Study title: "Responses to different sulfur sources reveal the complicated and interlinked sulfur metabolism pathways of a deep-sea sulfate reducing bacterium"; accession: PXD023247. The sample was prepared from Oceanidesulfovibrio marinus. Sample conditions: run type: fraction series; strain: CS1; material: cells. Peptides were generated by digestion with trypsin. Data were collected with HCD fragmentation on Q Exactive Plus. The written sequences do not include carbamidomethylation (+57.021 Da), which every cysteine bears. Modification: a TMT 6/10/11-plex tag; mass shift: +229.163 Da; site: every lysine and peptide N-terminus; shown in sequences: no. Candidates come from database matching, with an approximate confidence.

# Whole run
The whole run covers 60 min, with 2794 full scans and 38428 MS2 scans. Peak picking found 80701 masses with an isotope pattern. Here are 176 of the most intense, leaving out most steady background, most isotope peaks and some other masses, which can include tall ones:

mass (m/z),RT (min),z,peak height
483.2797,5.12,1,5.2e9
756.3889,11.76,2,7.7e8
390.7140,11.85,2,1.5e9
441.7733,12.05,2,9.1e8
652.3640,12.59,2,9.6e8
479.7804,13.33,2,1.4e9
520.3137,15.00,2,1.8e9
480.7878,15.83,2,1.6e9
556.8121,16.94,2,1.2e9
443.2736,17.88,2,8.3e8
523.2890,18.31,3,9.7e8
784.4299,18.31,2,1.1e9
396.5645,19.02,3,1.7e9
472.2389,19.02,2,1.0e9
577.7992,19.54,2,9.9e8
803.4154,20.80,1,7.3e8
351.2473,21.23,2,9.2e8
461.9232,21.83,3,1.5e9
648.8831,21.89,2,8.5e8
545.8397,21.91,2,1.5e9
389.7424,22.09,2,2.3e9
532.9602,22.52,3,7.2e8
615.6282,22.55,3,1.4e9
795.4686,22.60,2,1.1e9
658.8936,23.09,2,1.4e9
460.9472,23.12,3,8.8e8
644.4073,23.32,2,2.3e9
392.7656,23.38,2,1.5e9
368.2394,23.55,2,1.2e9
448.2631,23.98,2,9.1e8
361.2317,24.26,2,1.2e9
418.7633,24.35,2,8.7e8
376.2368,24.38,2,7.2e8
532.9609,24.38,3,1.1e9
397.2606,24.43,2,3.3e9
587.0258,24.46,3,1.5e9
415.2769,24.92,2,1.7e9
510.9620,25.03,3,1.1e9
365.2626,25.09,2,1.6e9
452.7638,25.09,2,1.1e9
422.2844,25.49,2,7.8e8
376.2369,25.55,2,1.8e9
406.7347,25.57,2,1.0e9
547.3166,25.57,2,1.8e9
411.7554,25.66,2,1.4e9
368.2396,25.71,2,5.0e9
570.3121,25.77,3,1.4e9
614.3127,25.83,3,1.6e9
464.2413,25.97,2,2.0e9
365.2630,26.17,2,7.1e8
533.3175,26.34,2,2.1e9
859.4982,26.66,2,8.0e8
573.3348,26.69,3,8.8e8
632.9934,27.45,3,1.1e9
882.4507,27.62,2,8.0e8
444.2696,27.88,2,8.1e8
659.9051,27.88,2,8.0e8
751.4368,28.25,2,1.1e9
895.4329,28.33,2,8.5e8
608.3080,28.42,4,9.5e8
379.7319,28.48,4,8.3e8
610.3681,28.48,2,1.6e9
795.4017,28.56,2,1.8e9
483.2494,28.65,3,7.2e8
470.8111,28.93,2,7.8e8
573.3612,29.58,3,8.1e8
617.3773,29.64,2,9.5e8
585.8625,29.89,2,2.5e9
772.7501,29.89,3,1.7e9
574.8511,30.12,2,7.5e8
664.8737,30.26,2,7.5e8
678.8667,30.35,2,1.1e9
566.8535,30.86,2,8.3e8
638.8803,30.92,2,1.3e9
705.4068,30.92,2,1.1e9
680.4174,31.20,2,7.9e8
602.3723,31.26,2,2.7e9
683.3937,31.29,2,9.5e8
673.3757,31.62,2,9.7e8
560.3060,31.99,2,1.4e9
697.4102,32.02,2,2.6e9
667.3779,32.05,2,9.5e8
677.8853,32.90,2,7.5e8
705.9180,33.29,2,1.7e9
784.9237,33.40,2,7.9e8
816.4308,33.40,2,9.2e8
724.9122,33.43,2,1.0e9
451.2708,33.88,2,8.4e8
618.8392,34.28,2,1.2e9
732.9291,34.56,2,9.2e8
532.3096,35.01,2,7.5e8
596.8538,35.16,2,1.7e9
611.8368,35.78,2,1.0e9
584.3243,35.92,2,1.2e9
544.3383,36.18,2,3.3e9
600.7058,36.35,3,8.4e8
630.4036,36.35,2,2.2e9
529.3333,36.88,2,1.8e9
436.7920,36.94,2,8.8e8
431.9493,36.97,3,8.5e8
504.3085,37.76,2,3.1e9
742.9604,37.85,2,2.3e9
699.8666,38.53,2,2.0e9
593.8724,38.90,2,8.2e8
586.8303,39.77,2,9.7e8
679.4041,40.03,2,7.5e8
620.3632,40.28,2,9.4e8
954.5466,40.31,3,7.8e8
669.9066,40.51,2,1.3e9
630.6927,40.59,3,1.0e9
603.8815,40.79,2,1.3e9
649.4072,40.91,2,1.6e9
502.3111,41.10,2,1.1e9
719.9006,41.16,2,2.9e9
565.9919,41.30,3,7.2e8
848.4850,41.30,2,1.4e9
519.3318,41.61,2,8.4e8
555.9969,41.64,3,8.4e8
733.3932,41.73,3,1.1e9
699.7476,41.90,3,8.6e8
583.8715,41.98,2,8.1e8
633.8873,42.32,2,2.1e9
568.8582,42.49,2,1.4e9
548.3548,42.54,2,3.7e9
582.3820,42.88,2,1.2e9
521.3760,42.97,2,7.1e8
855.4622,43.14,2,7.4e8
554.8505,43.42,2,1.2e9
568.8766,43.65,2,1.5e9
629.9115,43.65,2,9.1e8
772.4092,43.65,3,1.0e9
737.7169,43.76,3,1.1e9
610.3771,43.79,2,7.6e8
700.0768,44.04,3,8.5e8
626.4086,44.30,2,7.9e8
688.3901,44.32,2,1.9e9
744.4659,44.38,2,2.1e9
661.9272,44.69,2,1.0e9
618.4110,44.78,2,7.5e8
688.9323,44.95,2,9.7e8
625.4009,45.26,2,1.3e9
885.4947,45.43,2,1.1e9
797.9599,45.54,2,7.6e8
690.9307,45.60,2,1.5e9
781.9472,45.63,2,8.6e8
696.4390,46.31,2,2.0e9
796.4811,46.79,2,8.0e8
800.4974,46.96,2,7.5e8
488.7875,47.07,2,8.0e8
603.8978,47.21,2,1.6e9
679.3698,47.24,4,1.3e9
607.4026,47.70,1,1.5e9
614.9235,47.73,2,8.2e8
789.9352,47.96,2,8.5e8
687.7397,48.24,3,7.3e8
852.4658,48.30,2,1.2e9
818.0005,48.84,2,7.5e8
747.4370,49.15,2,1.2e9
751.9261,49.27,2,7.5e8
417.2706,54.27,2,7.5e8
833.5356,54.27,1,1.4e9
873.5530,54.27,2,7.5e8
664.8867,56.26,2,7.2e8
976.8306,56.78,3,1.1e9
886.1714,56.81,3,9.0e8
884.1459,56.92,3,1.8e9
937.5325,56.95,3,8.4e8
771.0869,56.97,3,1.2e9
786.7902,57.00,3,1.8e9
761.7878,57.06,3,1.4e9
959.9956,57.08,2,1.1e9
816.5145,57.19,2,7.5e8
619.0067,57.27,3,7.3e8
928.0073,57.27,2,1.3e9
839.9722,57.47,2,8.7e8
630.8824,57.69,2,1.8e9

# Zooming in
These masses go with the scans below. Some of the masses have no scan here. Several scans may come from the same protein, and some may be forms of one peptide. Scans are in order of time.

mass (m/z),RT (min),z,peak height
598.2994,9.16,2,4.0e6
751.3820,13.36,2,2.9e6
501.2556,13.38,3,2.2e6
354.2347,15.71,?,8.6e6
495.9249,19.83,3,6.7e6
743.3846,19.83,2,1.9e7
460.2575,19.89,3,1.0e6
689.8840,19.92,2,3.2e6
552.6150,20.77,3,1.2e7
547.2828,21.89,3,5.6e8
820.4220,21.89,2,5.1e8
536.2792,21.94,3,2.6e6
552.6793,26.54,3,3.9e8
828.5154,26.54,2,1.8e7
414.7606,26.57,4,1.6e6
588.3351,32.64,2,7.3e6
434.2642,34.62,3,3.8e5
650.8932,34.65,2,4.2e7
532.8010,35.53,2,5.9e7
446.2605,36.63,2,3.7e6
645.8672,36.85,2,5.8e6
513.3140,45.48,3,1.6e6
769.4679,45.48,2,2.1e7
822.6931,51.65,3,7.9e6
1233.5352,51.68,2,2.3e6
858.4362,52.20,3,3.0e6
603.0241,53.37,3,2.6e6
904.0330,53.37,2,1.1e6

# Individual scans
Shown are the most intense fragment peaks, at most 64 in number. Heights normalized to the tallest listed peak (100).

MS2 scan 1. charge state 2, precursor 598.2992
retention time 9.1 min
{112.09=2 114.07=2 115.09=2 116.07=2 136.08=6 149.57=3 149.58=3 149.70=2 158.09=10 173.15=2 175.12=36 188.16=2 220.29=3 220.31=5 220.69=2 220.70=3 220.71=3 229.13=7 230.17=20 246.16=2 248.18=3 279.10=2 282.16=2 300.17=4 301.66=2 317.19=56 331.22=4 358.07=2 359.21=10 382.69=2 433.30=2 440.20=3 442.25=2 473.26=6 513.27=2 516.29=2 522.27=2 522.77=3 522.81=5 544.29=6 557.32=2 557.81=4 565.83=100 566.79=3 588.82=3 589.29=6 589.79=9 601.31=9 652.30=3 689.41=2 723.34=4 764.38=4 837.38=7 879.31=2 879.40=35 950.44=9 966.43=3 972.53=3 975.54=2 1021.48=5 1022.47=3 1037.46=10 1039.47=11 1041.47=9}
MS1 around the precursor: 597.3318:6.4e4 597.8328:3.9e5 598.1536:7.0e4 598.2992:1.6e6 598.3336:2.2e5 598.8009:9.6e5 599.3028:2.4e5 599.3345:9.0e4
Peptide: ENAGYDAAR (99%)
Protein: Transcription elongation factor GreA (greA, A0A6P1ZF52)
Fragment matches: y3 317.19; y1 175.12; b6 879.40; tag ion 230.17; y1-NH3 158.09; b1 359.21; precursor-NH3²⁺ 589.79; b7 950.44; b4 601.31; y8 837.38; y2-NH3 229.13; precursor-H2O²⁺ 589.29; imm Y 136.08; b3 544.29; b2 473.26; b8 1021.48; a1 331.22; b5 764.38; y7 723.34; y3-NH3 300.17; y6 652.30; y2 246.16; internal YD 279.10; imm R-NH3 112.09; a3 516.29

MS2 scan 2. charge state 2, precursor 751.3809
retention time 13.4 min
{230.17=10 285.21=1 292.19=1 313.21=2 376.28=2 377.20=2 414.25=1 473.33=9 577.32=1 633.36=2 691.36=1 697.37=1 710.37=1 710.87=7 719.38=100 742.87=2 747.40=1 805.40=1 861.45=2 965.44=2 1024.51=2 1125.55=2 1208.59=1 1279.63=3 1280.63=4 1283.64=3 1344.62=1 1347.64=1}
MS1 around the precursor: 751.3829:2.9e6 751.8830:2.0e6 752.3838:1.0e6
Peptide: M[Oxidation]TYNNCPK (90%)
Protein: cytochrome-c3 hydrogenase (DQK91_07030, A0A6P1ZIM3)
Fragment matches: precursor-CH4SO²⁺ 719.38; tag ion 230.17; y2 473.33; b1 377.20; precursor-NH3²⁺ 742.87; y6 1024.51; y7 1125.55; y1 376.28; b6-CH4SO 965.44; y5 861.45; y3 633.36; y4 747.40; b2-CH4SO 414.25; b4-CH4SO 691.36; b3-CH4SO 577.32; b5-CH4SO 805.40

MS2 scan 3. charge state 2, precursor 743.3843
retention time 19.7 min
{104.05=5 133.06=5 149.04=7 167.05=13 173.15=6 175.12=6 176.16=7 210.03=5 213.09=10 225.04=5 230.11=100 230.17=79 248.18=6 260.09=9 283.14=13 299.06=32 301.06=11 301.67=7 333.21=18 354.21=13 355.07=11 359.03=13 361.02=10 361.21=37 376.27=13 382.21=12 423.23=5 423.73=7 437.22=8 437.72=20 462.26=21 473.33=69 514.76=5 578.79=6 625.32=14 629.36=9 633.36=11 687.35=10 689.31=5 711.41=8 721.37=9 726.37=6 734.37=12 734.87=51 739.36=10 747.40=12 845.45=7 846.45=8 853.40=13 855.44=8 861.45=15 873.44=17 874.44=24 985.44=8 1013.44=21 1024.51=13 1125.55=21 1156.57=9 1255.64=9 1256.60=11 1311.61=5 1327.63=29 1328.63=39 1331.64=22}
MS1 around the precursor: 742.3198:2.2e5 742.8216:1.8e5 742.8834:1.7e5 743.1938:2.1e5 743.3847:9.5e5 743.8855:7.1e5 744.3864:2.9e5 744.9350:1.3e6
Relative to scan 2, the neutral mass is about 15.99 Da lighter. The peaks in common include that scan's y1, y2, y3, y4, y5, y6 and y7. Moved by the same mass: that scan's b1 to 361.21.
Peptide: MTYNNCPK (99%)
Protein: cytochrome-c3 hydrogenase (DQK91_07030, A0A6P1ZIM3)
Fragment matches: tag ion 230.17; y2 473.33; precursor-NH3²⁺ 734.87; b1 361.21; b6 1013.44; y7 1125.55; b2 462.26; a1 333.21; y5 861.45; b3 625.32; y1 376.27; b5 853.40; y6 1024.51; precursor-H2O²⁺ 734.37; y4 747.40; y3 633.36; b4 739.36; a6 985.44; imm M 104.05

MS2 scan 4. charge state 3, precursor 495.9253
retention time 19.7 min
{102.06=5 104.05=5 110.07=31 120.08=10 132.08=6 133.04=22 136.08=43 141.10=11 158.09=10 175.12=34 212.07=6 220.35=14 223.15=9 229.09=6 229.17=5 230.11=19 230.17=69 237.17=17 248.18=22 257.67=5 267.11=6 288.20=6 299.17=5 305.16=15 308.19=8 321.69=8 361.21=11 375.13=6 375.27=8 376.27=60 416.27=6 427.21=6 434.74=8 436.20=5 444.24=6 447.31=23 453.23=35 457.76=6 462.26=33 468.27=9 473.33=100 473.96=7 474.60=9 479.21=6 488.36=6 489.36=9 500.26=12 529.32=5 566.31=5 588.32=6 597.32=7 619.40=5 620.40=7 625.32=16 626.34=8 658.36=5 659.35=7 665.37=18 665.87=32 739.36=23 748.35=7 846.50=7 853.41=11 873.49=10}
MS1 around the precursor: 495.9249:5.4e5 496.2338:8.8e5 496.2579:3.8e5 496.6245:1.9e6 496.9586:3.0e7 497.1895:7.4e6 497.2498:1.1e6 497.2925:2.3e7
Same neutral mass as scan 3, at another charge and at about the same time. The peaks in common include scan 3's b1, b2, b3, b4, b5, y1 and y2.
Peptide: MTYNNCPK (99%)
Protein: cytochrome-c3 hydrogenase (DQK91_07030, A0A6P1ZIM3)
Fragment matches: y2 473.33; tag ion 230.17; y1 376.27; imm Y 136.08; b2 462.26; b4 739.36; imm C(cam) 133.04; y2²⁺ 237.17; b3 625.32; b1 361.21; b5 853.41; b2-H2O 444.24; imm M 104.05

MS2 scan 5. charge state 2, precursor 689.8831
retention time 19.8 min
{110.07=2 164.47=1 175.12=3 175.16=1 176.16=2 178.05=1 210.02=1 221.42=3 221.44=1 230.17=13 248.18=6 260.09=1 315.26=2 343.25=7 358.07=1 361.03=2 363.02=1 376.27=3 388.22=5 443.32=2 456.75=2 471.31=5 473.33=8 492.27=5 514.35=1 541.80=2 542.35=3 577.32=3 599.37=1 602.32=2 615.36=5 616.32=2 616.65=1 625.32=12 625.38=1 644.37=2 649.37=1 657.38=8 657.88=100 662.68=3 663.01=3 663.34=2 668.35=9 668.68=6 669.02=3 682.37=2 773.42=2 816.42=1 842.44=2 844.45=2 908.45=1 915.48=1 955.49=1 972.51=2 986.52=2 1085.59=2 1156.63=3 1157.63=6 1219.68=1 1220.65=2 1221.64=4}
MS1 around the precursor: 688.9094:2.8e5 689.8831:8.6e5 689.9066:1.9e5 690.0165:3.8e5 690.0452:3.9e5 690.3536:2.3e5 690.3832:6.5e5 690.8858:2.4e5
Peptide: LQAM[Oxidation]GCPK (90%)
Protein: GNAT family acetyltransferase (DQK91_11865, A0A6M4X4V8)
Fragment matches: precursor-CH4SO²⁺ 657.88; tag ion 230.17; y2 473.33; b1 343.25; b2 471.31; y1 376.27; b3 542.35; a1 315.26; y6-CH4SO 844.45; y7-CH4SO 972.51; b6-CH4SO 842.44; y5-CH4SO 773.42; a2 443.32; y6 908.45; a3 514.35

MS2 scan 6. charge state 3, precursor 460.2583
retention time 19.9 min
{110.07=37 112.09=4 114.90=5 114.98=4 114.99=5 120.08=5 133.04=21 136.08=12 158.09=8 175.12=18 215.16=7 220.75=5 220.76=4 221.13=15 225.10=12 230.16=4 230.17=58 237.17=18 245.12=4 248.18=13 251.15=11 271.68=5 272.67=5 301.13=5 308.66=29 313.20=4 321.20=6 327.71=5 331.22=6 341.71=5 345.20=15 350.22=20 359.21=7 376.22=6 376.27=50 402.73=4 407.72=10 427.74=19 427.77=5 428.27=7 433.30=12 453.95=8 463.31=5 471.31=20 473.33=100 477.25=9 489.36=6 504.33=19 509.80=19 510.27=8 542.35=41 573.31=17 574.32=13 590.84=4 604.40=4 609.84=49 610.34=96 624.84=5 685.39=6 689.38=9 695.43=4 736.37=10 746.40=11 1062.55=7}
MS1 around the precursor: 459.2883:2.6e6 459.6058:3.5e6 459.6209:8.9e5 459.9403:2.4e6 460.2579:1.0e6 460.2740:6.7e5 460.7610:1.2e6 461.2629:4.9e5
Same neutral mass as scan 5, at another charge and at about the same time. Shared peaks include that scan's b2, b3, y1 and y2.
Peptide: LQAM[Oxidation]GCPK (99%)
Protein: GNAT family acetyltransferase (DQK91_11865, A0A6M4X4V8)
Fragment matches: y2 473.33; tag ion 230.17; y1 376.27; b3 542.35; imm C(cam) 133.04; b2 471.31; y2²⁺ 237.17; b5 746.40; b4 689.38

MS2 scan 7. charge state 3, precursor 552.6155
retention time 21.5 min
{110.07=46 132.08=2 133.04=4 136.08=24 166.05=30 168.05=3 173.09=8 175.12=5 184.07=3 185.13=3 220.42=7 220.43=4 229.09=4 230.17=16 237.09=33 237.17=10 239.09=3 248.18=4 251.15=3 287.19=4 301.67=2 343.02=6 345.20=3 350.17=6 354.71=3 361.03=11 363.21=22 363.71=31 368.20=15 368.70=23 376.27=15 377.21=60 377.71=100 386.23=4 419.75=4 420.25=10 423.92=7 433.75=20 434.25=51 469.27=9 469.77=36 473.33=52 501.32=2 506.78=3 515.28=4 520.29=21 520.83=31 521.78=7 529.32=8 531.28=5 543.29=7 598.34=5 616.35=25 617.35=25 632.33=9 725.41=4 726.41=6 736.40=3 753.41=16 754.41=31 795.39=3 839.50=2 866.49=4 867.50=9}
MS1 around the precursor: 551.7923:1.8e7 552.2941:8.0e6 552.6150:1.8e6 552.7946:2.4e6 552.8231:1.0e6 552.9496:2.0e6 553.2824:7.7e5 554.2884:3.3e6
Compared with scan 2, this peptide measures about 154.08 Da heavier. Recurring here: that scan's y1 and y2. Moved by the same mass: scan 2's b1 to 531.28 (b3 here).
Peptide: GPM[Oxidation]TYNNCPK (90%)
Protein: cytochrome-c3 hydrogenase (DQK91_07030, A0A6P1ZIM3)
Fragment matches: y2 473.33; imm Y 136.08; tag ion 230.17; y1 376.27; y2²⁺ 237.17; b4 632.33; b3 531.28; imm C(cam) 133.04; b1 287.19; b5 795.39

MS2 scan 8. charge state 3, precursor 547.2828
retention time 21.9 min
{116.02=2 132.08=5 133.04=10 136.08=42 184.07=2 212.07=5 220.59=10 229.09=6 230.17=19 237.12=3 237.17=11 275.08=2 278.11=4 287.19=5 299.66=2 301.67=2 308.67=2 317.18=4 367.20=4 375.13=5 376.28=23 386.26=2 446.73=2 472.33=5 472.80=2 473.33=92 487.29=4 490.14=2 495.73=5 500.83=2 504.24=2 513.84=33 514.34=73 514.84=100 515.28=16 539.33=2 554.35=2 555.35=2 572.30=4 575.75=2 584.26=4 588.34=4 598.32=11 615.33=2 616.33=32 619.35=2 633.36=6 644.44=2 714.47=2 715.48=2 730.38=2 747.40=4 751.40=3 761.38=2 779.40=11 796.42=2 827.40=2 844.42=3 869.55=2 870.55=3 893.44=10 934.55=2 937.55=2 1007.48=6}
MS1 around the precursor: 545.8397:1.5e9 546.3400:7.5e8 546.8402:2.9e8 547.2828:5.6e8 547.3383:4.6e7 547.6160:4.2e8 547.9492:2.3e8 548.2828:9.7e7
Against scan 7, this peptide measures about 16.00 Da lighter. The peaks in common include that scan's b1, y1, y2 and y2²⁺. Shifted by that mass: scan 7's b3 to 515.28, b4 to 616.33, b5 to 779.40.
Peptide: GPMTYNNCPK (99%)
Protein: cytochrome-c3 hydrogenase (DQK91_07030, A0A6P1ZIM3)
Fragment matches: y2 473.33; imm Y 136.08; b4 616.33; y1 376.28; tag ion 230.17; b3 515.28; b5 779.40; y2²⁺ 237.17; b4-H2O 598.32; b6 893.44; imm C(cam) 133.04; y3 633.36; internal NN 229.09; b7 1007.48; b1 287.19; a3 487.29; internal YN 278.11; a4 588.34; y3²⁺ 317.18; y4 747.40; a5 751.40; y5-NH3 844.42; internal NC 275.08; y6-NH3²⁺ 504.24; b5-H2O 761.38; y4-NH3 730.38; y3-NH3²⁺ 308.67

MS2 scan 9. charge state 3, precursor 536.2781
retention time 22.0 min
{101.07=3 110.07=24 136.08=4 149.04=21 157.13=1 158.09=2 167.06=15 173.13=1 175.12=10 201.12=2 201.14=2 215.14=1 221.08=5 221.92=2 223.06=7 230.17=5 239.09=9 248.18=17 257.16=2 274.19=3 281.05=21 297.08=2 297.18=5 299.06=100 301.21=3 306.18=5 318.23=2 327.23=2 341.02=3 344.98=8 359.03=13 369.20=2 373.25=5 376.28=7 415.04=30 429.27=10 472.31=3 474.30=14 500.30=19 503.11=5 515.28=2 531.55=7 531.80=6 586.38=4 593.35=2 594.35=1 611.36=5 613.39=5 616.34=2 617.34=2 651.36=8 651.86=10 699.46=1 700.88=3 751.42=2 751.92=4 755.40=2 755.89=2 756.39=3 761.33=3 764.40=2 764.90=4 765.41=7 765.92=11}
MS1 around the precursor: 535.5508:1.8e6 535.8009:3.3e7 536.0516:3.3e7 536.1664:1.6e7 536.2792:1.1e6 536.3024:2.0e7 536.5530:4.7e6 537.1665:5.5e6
Peptide: VVGTIM[Oxidation]GGYDGHR (90%)
Protein: GNAT family acetyltransferase (DQK91_11865, A0A6M4X4V8)
Fragment matches: imm H 110.07; y1 175.12; tag ion 230.17; imm Y 136.08; b4 586.38; y7 761.33; y3 369.20; y1-NH3 158.09; b5 699.46

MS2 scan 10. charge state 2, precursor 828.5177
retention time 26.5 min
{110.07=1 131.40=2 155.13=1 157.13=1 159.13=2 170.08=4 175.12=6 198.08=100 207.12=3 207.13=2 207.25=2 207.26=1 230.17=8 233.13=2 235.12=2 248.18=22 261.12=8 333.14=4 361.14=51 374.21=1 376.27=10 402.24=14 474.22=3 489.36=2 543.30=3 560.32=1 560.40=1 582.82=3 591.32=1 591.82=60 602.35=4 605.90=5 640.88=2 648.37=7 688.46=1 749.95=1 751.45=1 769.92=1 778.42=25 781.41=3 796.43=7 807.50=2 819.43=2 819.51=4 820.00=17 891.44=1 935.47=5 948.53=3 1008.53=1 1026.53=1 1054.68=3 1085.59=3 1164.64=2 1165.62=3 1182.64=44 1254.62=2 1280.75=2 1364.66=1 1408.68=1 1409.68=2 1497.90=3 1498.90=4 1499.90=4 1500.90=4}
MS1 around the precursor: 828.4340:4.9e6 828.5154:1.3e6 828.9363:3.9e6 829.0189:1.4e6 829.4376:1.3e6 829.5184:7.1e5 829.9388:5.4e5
Peptide: SERPGVIQAIK (90%)
Protein: Transcription elongation factor GreA (greA, A0A6P1ZF52)
Fragment matches: precursor-NH3²⁺ 820.00; y1 376.27; tag ion 230.17; y9²⁺ 605.90; b3 602.35; precursor-H2O²⁺ 819.51; y8 1054.68; b10 1280.75; y2 489.36; b10²⁺ 640.88; y3 560.40; y4 688.46

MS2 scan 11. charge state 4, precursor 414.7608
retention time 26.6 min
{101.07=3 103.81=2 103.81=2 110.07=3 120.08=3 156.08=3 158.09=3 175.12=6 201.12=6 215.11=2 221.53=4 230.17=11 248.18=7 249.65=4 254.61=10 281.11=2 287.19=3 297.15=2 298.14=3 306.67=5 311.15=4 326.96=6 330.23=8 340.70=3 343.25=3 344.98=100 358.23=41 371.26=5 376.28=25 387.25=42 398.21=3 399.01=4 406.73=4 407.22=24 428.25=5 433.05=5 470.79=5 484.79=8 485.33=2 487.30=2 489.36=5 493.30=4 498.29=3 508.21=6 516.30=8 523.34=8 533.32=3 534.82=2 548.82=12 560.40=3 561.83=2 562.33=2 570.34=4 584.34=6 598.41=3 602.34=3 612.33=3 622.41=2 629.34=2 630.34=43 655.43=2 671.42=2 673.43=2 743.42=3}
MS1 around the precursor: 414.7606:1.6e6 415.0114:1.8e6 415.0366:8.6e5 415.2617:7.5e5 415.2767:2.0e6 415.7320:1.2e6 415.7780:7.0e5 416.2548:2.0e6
Same neutral mass as scan 10, in a different charge state and at about the same time. The peaks in common include scan 10's b3, y1, y2 and y3.
Peptide: SERPGVIQAIK (90%)
Protein: Transcription elongation factor GreA (greA, A0A6P1ZF52)
Fragment matches: y1 376.28; b8²⁺ 548.82; tag ion 230.17; b7²⁺ 484.79; b9²⁺ 584.34; y2 489.36; b6²⁺ 428.25; imm Q 101.07; b3 602.34; y3 560.40

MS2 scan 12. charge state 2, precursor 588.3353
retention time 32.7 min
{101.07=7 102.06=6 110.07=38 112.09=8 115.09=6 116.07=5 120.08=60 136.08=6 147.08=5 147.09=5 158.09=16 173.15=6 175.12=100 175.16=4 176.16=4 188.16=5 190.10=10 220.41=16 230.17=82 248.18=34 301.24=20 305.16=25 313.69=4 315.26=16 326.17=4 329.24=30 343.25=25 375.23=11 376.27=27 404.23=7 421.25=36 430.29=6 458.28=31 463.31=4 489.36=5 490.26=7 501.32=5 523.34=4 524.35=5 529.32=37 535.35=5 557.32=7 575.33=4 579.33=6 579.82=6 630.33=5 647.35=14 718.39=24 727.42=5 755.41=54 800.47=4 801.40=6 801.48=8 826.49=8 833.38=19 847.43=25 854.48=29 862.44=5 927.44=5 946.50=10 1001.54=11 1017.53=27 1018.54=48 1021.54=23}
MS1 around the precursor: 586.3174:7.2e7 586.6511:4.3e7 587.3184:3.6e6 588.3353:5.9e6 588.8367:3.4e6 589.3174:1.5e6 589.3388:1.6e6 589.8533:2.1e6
Peptide: VEAPEVFR (99%)
Protein: DUF58 domain-containing protein (E8L03_00265, A0ABX6NA26)
Fragment matches: y1 175.12; tag ion 230.17; imm F 120.08; b5 755.41; b3 529.32; y3 421.25; b2 458.28; b1 329.24; b6 854.48; y2-NH3 305.16; y7 847.43; y6 718.39; a1 301.24; y1-NH3 158.09; y5 647.35; a6 826.49; imm R-NH3 112.09; y3-NH3 404.23; precursor-H2O²⁺ 579.33; imm E 102.06; precursor-NH3²⁺ 579.82; a2 430.29; y5-NH3 630.33; a3 501.32; a5 727.42; internal PEV 326.17

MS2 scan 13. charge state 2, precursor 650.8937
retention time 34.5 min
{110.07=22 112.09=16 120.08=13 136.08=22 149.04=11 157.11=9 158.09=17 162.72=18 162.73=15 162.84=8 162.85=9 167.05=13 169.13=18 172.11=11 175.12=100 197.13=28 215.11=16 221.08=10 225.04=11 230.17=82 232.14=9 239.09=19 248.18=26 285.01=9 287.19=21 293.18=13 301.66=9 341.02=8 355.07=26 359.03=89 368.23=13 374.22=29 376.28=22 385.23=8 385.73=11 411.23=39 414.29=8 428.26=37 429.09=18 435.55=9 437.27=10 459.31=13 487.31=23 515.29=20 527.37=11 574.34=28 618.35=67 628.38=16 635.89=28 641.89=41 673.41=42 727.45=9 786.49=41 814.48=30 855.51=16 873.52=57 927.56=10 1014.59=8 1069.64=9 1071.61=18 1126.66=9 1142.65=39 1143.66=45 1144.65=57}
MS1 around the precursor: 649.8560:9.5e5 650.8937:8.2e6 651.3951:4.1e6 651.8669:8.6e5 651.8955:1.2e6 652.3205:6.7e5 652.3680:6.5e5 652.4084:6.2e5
Peptide: GSISVLSPVGR (99%)
Protein: Transcription elongation factor GreA (greA, A0A6P1ZF52)
Fragment matches: y1 175.12; tag ion 230.17; b7 873.52; b5 673.41; precursor-H2O²⁺ 641.89; b6 786.49; y4-NH3 411.23; y4 428.26; y8 814.48; b2 374.22; internal PV 197.13; b4 574.34; b3 487.31; b1 287.19; y5 515.29; internal PV-CO 169.13; y1-NH3 158.09; y2-NH3 215.11; imm R-NH3 112.09; y6 628.38; b7-H2O 855.51; a3 459.31; y9 927.56; y1-H2O 157.11; y2 232.14; b9 1069.64; y7 727.45; b10 1126.66; y10 1014.59

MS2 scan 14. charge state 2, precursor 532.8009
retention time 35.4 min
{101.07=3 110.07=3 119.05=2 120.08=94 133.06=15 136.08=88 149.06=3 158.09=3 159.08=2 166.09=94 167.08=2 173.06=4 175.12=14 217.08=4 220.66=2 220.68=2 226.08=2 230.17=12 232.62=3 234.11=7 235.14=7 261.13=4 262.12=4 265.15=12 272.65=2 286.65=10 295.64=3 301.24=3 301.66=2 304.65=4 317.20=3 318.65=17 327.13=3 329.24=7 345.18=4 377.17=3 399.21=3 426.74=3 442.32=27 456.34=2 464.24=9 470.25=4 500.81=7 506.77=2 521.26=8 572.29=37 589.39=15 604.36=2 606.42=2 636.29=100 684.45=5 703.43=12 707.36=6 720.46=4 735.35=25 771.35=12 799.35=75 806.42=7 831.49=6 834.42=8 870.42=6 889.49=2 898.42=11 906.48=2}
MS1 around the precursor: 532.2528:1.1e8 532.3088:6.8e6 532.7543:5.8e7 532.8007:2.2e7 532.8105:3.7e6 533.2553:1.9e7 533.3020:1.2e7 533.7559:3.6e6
Peptide: VLFNQTN (70%)
Protein: cytochrome-c3 hydrogenase (DQK91_07030, A0A6P1ZIM3), if the peptide is right
Fragment matches: imm F 120.08; b2 442.32; b3 589.39; y1 133.06; tag ion 230.17; b4 703.43; y2 234.11; b1 329.24; b5 831.49; y2-NH3 217.08; imm Q 101.07; a1 301.24

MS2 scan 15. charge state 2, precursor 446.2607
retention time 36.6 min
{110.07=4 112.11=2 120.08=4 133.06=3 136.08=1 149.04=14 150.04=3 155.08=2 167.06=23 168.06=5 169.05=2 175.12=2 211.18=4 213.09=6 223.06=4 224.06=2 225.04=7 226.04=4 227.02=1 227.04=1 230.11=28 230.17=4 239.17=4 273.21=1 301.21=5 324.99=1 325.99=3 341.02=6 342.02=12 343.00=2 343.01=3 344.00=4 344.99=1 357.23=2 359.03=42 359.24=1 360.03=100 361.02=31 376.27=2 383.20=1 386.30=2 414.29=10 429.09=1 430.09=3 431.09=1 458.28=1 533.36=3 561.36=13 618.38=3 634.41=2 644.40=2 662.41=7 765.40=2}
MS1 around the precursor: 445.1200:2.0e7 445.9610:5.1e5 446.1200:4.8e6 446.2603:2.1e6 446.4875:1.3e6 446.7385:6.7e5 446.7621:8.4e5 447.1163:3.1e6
Peptide: unknown

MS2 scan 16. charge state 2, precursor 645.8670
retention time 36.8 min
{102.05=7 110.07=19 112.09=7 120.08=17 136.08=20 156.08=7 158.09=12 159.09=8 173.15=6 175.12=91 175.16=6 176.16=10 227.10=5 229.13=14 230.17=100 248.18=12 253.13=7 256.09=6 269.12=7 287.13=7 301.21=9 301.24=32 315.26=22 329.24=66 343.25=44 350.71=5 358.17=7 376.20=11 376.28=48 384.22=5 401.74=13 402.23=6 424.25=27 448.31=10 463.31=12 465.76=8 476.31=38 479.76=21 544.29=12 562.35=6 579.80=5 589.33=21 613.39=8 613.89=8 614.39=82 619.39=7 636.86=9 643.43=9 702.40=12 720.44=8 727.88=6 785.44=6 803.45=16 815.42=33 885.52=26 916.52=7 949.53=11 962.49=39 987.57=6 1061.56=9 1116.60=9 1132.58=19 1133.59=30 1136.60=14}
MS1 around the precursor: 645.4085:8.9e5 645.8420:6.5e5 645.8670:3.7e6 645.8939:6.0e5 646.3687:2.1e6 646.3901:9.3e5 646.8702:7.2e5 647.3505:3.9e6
Peptide: VFPETLAER (99%)
Protein: DUF58 domain-containing protein (E8L03_00265, A0ABX6NA26)
Fragment matches: tag ion 230.17; y1 175.12; b1 329.24; y8 962.49; b2 476.31; y7 815.42; a1 301.24; y5 589.33; imm F 120.08; b5 803.45; b4 702.40; y1-NH3 158.09; a2 448.31; precursor-H2O²⁺ 636.86; b8 1116.60; y3-NH3 358.17; imm E 102.05; imm R-NH3 112.09; y2-NH3 287.13; b7 987.57; b5-H2O 785.44

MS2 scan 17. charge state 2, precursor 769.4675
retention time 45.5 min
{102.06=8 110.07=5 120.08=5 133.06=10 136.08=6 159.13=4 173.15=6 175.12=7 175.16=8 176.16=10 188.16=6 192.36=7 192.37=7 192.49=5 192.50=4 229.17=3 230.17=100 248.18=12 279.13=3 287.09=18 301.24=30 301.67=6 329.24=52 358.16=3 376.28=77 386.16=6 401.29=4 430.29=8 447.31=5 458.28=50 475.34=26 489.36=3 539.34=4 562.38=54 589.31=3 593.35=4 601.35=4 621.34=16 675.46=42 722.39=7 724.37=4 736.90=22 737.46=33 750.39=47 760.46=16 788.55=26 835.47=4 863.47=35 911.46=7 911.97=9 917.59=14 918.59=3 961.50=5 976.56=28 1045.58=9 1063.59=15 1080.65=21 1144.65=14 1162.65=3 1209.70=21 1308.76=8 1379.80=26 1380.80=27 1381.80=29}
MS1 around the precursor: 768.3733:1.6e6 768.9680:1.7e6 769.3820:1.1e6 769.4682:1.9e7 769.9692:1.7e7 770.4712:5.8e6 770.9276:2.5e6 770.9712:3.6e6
Peptide: VEYEILSVK (99%)
Protein: Transcription elongation factor GreA (greA, A0A6P1ZF52)
Fragment matches: tag ion 230.17; y1 376.28; y3 562.38; b1 329.24; b2 458.28; b4 750.39; y4 675.46; b5 863.47; a1 301.24; b6 976.56; y5 788.55; y2 475.34; y7 1080.65; y8 1209.70; precursor-H2O²⁺ 760.46; b3 621.34; b7 1063.59; y6 917.59; b8-H2O 1144.65; b7-H2O 1045.58; a2 430.29; imm E 102.06; a4 722.39; imm Y 136.08; a3 593.35; b8 1162.65

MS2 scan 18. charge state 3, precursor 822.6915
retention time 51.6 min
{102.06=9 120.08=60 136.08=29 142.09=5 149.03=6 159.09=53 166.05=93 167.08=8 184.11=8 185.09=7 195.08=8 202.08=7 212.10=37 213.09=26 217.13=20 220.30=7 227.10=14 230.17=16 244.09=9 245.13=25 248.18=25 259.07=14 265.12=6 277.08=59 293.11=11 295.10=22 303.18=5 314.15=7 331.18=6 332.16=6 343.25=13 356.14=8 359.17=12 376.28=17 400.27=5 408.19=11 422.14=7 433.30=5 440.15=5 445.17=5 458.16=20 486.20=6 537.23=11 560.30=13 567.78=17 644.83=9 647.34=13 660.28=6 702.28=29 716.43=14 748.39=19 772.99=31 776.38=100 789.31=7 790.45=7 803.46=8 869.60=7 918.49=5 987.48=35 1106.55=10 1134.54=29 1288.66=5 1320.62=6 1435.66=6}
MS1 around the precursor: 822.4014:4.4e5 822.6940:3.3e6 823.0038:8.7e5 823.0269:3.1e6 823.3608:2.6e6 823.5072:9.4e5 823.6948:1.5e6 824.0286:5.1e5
Peptide: IGCSEPNFWDQNSPFYEM[Oxidation] (99%)
Protein: cytochrome-c3 hydrogenase (DQK91_07030, A0A6P1ZIM3)
Fragment matches: b5 776.38; y1 166.05; imm F 120.08; y2-H2O 277.08; imm W 159.09; internal PN 212.10; b7 987.48; y5 702.28; b8 1134.54; imm Y 136.08; internal PF 245.13; y2 295.10; y3 458.16; internal PF-CO 217.13; a5 748.39; tag ion 230.17; internal EP 227.10; b4 647.34; b3 560.30; b1 343.25; internal PNF 359.17; internal PFY 408.19; internal YE 293.11; internal PFYE 537.23; a8 1106.55; imm E 102.06; internal DQ 244.09; internal PN-CO 184.11; internal SP-H2O 167.08; internal NS 202.08; internal SPF-H2O 314.15; internal SP 185.09; y6 789.31; b9 1320.62; internal YE-CO 265.12; internal SPF 332.16; b10 1435.66; internal PNFWD 660.28; internal DQNS 445.17; b2 400.27; y3-H2O 440.15

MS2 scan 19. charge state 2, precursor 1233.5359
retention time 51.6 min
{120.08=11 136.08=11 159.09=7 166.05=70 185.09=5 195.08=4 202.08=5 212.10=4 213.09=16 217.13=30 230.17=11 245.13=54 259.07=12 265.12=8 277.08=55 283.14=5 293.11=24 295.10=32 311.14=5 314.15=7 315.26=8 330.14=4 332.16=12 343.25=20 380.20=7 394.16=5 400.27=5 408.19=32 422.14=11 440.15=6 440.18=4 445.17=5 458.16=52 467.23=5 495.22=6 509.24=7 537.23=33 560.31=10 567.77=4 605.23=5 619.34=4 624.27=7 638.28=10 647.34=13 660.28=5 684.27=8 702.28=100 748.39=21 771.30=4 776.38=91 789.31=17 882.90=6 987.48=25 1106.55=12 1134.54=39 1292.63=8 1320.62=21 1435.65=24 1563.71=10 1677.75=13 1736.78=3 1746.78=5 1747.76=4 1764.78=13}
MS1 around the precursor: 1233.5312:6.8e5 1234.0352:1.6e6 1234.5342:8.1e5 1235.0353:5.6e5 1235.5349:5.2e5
Same neutral mass as scan 18, at another charge and at about the same time. Shared peaks include that scan's b8, b9, b10, y1, y2, y3, y5 and y6.
Peptide: IGCSEPNFWDQNSPFYEM[Oxidation] (99%)
Protein: cytochrome-c3 hydrogenase (DQK91_07030, A0A6P1ZIM3)
Fragment matches: y5 702.28; b5 776.38; y1 166.05; y2-H2O 277.08; internal PF 245.13; y3 458.16; b8 1134.54; internal PFYE 537.23; y2 295.10; internal PFY 408.19; internal PF-CO 217.13; b7 987.48; b10 1435.65; internal YE 293.11; a5 748.39; b9 1320.62; b1 343.25; y6 789.31; b12 1677.75; b13 1764.78; b4 647.34; internal SPF 332.16; a8 1106.55; imm Y 136.08; imm F 120.08; tag ion 230.17; b11 1563.71; b3 560.31; y5-CH4SO 638.28; y5-H2O 684.27; a1 315.26; a9 1292.63; internal YE-CO 265.12; internal SPF-H2O 314.15; imm W 159.09; internal SPFY 495.22; y3-H2O 440.15; internal FY-CO 283.14; internal PNFWD 660.28; internal DQNS 445.17; internal NS 202.08; b13-H2O 1746.78; internal FY 311.14; y4 605.23; internal SP 185.09; b2 400.27; y3-CH4SO 394.16; internal FYE 440.18; y6-H2O 771.30; b13-NH3 1747.76; internal QNS 330.14; internal PN 212.10; a4 619.34; a13 1736.78

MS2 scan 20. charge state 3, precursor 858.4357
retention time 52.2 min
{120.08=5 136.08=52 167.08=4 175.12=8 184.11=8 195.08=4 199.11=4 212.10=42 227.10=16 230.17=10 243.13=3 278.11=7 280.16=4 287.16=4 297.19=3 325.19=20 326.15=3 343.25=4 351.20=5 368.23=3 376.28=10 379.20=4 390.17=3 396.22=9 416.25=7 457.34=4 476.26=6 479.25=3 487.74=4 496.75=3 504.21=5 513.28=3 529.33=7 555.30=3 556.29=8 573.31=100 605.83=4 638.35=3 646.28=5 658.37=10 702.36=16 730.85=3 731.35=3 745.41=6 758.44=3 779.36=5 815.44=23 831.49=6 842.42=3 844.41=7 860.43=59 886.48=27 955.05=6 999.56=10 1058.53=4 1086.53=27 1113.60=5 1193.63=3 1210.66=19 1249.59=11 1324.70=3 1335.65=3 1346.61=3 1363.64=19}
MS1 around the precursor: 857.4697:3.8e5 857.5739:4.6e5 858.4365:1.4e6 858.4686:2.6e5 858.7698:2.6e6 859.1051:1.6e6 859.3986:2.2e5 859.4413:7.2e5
Peptide: WIESDPEYNPNLALEPPGFR (99%)
Protein: Glycosyltransferase (E8L03_13085, A0ABX6NGR1)
Fragment matches: y5 573.31; b5 860.43; imm Y 136.08; internal NP 212.10; b7 1086.53; y8 886.48; y7 815.44; internal PNL 325.19; b9 1363.64; y11 1210.66; y6 702.36; internal PE 227.10; b8 1249.59; y9 999.56; b3 658.37; tag ion 230.17; internal PNLA 396.22; y1 175.12; internal NP-CO 184.11; y5-NH3 556.29; b2 529.33; b1 416.25; internal YN 278.11; y4 476.26; b4 745.41; internal PEYN 504.21; imm F 120.08; y10 1113.60; internal PE-CO 199.11; y11²⁺ 605.83; y5²⁺ 287.16; a7 1058.53; b5-H2O 842.42; b9-NH3 1346.61; internal PNLALE 638.35; y12 1324.70; internal IE 243.13; internal NPN 326.15; internal PEY 390.17; y11-NH3 1193.63

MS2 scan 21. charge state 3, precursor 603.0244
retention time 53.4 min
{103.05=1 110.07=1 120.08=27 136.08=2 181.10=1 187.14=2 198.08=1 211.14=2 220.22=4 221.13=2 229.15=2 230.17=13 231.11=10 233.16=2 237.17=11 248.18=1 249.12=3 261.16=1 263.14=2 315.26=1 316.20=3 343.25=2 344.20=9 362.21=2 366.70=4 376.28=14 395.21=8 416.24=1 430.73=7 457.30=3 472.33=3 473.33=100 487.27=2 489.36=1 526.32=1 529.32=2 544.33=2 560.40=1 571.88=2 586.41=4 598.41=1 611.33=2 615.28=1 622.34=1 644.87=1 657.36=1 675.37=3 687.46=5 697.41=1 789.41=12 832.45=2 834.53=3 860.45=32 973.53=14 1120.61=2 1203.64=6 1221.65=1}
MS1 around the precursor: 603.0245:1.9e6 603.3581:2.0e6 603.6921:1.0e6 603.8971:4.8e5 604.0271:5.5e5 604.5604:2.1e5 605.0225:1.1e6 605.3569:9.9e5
Peptide: NLSMGGALFTIPK (98%)
Protein: PilZ domain-containing protein (DQK91_17530, A0A6P1ZDM3)
Fragment matches: y2 473.33; b7 860.45; imm F 120.08; y1 376.28; b8 973.53; tag ion 230.17; b6 789.41; y2²⁺ 237.17; internal FT-H2O 231.11; internal LFT-H2O 344.20; b10-H2O 1203.64; y4 687.46; y3 586.41; internal FT 249.12; b4 675.37; y5 834.53; b2 457.30; a7 832.45; b3 544.33; internal LF-CO 233.16; internal LFT 362.21; b9 1120.61; internal IP 211.14; internal FT-CO 221.13; b3-H2O 526.32; b10 1221.65; internal LF 261.16; b4-H2O 657.36

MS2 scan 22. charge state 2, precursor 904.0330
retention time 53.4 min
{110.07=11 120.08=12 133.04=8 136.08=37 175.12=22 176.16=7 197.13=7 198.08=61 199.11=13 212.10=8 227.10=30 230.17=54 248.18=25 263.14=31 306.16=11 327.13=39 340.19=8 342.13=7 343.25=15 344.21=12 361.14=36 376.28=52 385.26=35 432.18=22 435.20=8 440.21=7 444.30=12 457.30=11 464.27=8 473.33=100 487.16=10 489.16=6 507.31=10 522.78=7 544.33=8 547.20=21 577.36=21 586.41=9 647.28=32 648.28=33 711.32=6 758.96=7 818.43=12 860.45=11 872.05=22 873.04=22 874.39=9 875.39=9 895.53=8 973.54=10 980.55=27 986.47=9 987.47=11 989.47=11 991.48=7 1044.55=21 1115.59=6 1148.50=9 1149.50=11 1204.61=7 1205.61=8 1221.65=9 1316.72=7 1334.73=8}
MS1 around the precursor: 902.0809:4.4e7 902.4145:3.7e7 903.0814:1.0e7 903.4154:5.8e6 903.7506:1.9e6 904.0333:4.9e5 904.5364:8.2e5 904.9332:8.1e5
Same neutral mass as scan 21, at another charge and at about the same time. Recurring here: that scan's b2, b3, b7, b8, b10, y1, y2 and y3.
Peptide: NLSMGGALFTIPK (99%)
Protein: PilZ domain-containing protein (DQK91_17530, A0A6P1ZDM3)
Fragment matches: y2 473.33; tag ion 230.17; y1 376.28; imm F 120.08; b1 344.21; b2 457.30; b7 860.45; b8 973.54; y3 586.41; b10 1221.65; b11 1334.73; b10-NH3 isotope 1205.61; b3 544.33; b11-H2O 1316.72; b10-NH3 1204.61

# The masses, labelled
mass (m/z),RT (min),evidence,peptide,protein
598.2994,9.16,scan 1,ENAGYDAAR,greA
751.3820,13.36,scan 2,M[Oxidation]TYNNCPK,cytochrome-c3 hydrogenase (A0A6P1ZIM3)
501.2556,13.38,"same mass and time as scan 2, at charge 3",M[Oxidation]TYNNCPK,cytochrome-c3 hydrogenase (A0A6P1ZIM3)
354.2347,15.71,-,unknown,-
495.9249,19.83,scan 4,MTYNNCPK,cytochrome-c3 hydrogenase (A0A6P1ZIM3)
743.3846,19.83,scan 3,MTYNNCPK,cytochrome-c3 hydrogenase (A0A6P1ZIM3)
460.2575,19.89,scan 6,LQAM[Oxidation]GCPK,GNAT family acetyltransferase (A0A6M4X4V8)
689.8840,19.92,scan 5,LQAM[Oxidation]GCPK,GNAT family acetyltransferase (A0A6M4X4V8)
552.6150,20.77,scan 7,GPM[Oxidation]TYNNCPK,cytochrome-c3 hydrogenase (A0A6P1ZIM3)
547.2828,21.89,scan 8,GPMTYNNCPK,cytochrome-c3 hydrogenase (A0A6P1ZIM3)
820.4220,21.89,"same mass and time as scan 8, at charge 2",GPMTYNNCPK,cytochrome-c3 hydrogenase (A0A6P1ZIM3)
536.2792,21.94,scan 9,VVGTIM[Oxidation]GGYDGHR,GNAT family acetyltransferase (A0A6M4X4V8)
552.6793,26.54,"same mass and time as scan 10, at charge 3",SERPGVIQAIK,greA
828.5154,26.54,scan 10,SERPGVIQAIK,greA
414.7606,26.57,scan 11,SERPGVIQAIK,greA
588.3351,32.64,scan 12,VEAPEVFR,DUF58 domain-containing protein (A0ABX6NA26)
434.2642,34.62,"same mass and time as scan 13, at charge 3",GSISVLSPVGR,greA
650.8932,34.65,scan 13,GSISVLSPVGR,greA
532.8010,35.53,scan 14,VLFNQTN (uncertain),"cytochrome-c3 hydrogenase (A0A6P1ZIM3), if the peptide is right"
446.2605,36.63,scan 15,unknown,-
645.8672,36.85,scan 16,VFPETLAER,DUF58 domain-containing protein (A0ABX6NA26)
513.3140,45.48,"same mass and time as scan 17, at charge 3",VEYEILSVK,greA
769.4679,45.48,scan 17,VEYEILSVK,greA
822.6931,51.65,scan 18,IGCSEPNFWDQNSPFYEM[Oxidation],cytochrome-c3 hydrogenase (A0A6P1ZIM3)
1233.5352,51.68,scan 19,IGCSEPNFWDQNSPFYEM[Oxidation],cytochrome-c3 hydrogenase (A0A6P1ZIM3)
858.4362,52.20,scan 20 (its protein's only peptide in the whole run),WIESDPEYNPNLALEPPGFR,Glycosyltransferase (A0ABX6NGR1) (rests on one peptide)
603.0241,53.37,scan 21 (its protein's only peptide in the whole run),NLSMGGALFTIPK,PilZ domain-containing protein (A0A6P1ZDM3) (rests on one peptide)
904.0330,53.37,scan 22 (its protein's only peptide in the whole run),NLSMGGALFTIPK,PilZ domain-containing protein (A0A6P1ZDM3) (rests on one peptide)

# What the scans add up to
- Scans 1, 10, 11, 13 and 17: 4 peptides of Transcription elongation factor GreA (greA, A0A6P1ZF52). These scans cover residues 23-33, 43-51, 116-126 and 146-154 of its 161 residues.
- Scans 2, 3, 4, 7, 8, 18 and 19: 3 peptides of cytochrome-c3 hydrogenase (DQK91_07030, A0A6P1ZIM3). These scans cover residues 271-280 and 297-314 of its 314 residues. Scan 14 may belong here too.
- Scans 5, 6 and 9: 2 peptides of GNAT family acetyltransferase (DQK91_11865, A0A6M4X4V8). These scans cover residues 66-78 and 107-114 of its 149 residues.
- Scans 12 and 16: 2 peptides of DUF58 domain-containing protein (E8L03_00265, A0ABX6NA26). These scans cover residues 85-92 and 161-169 of its 439 residues.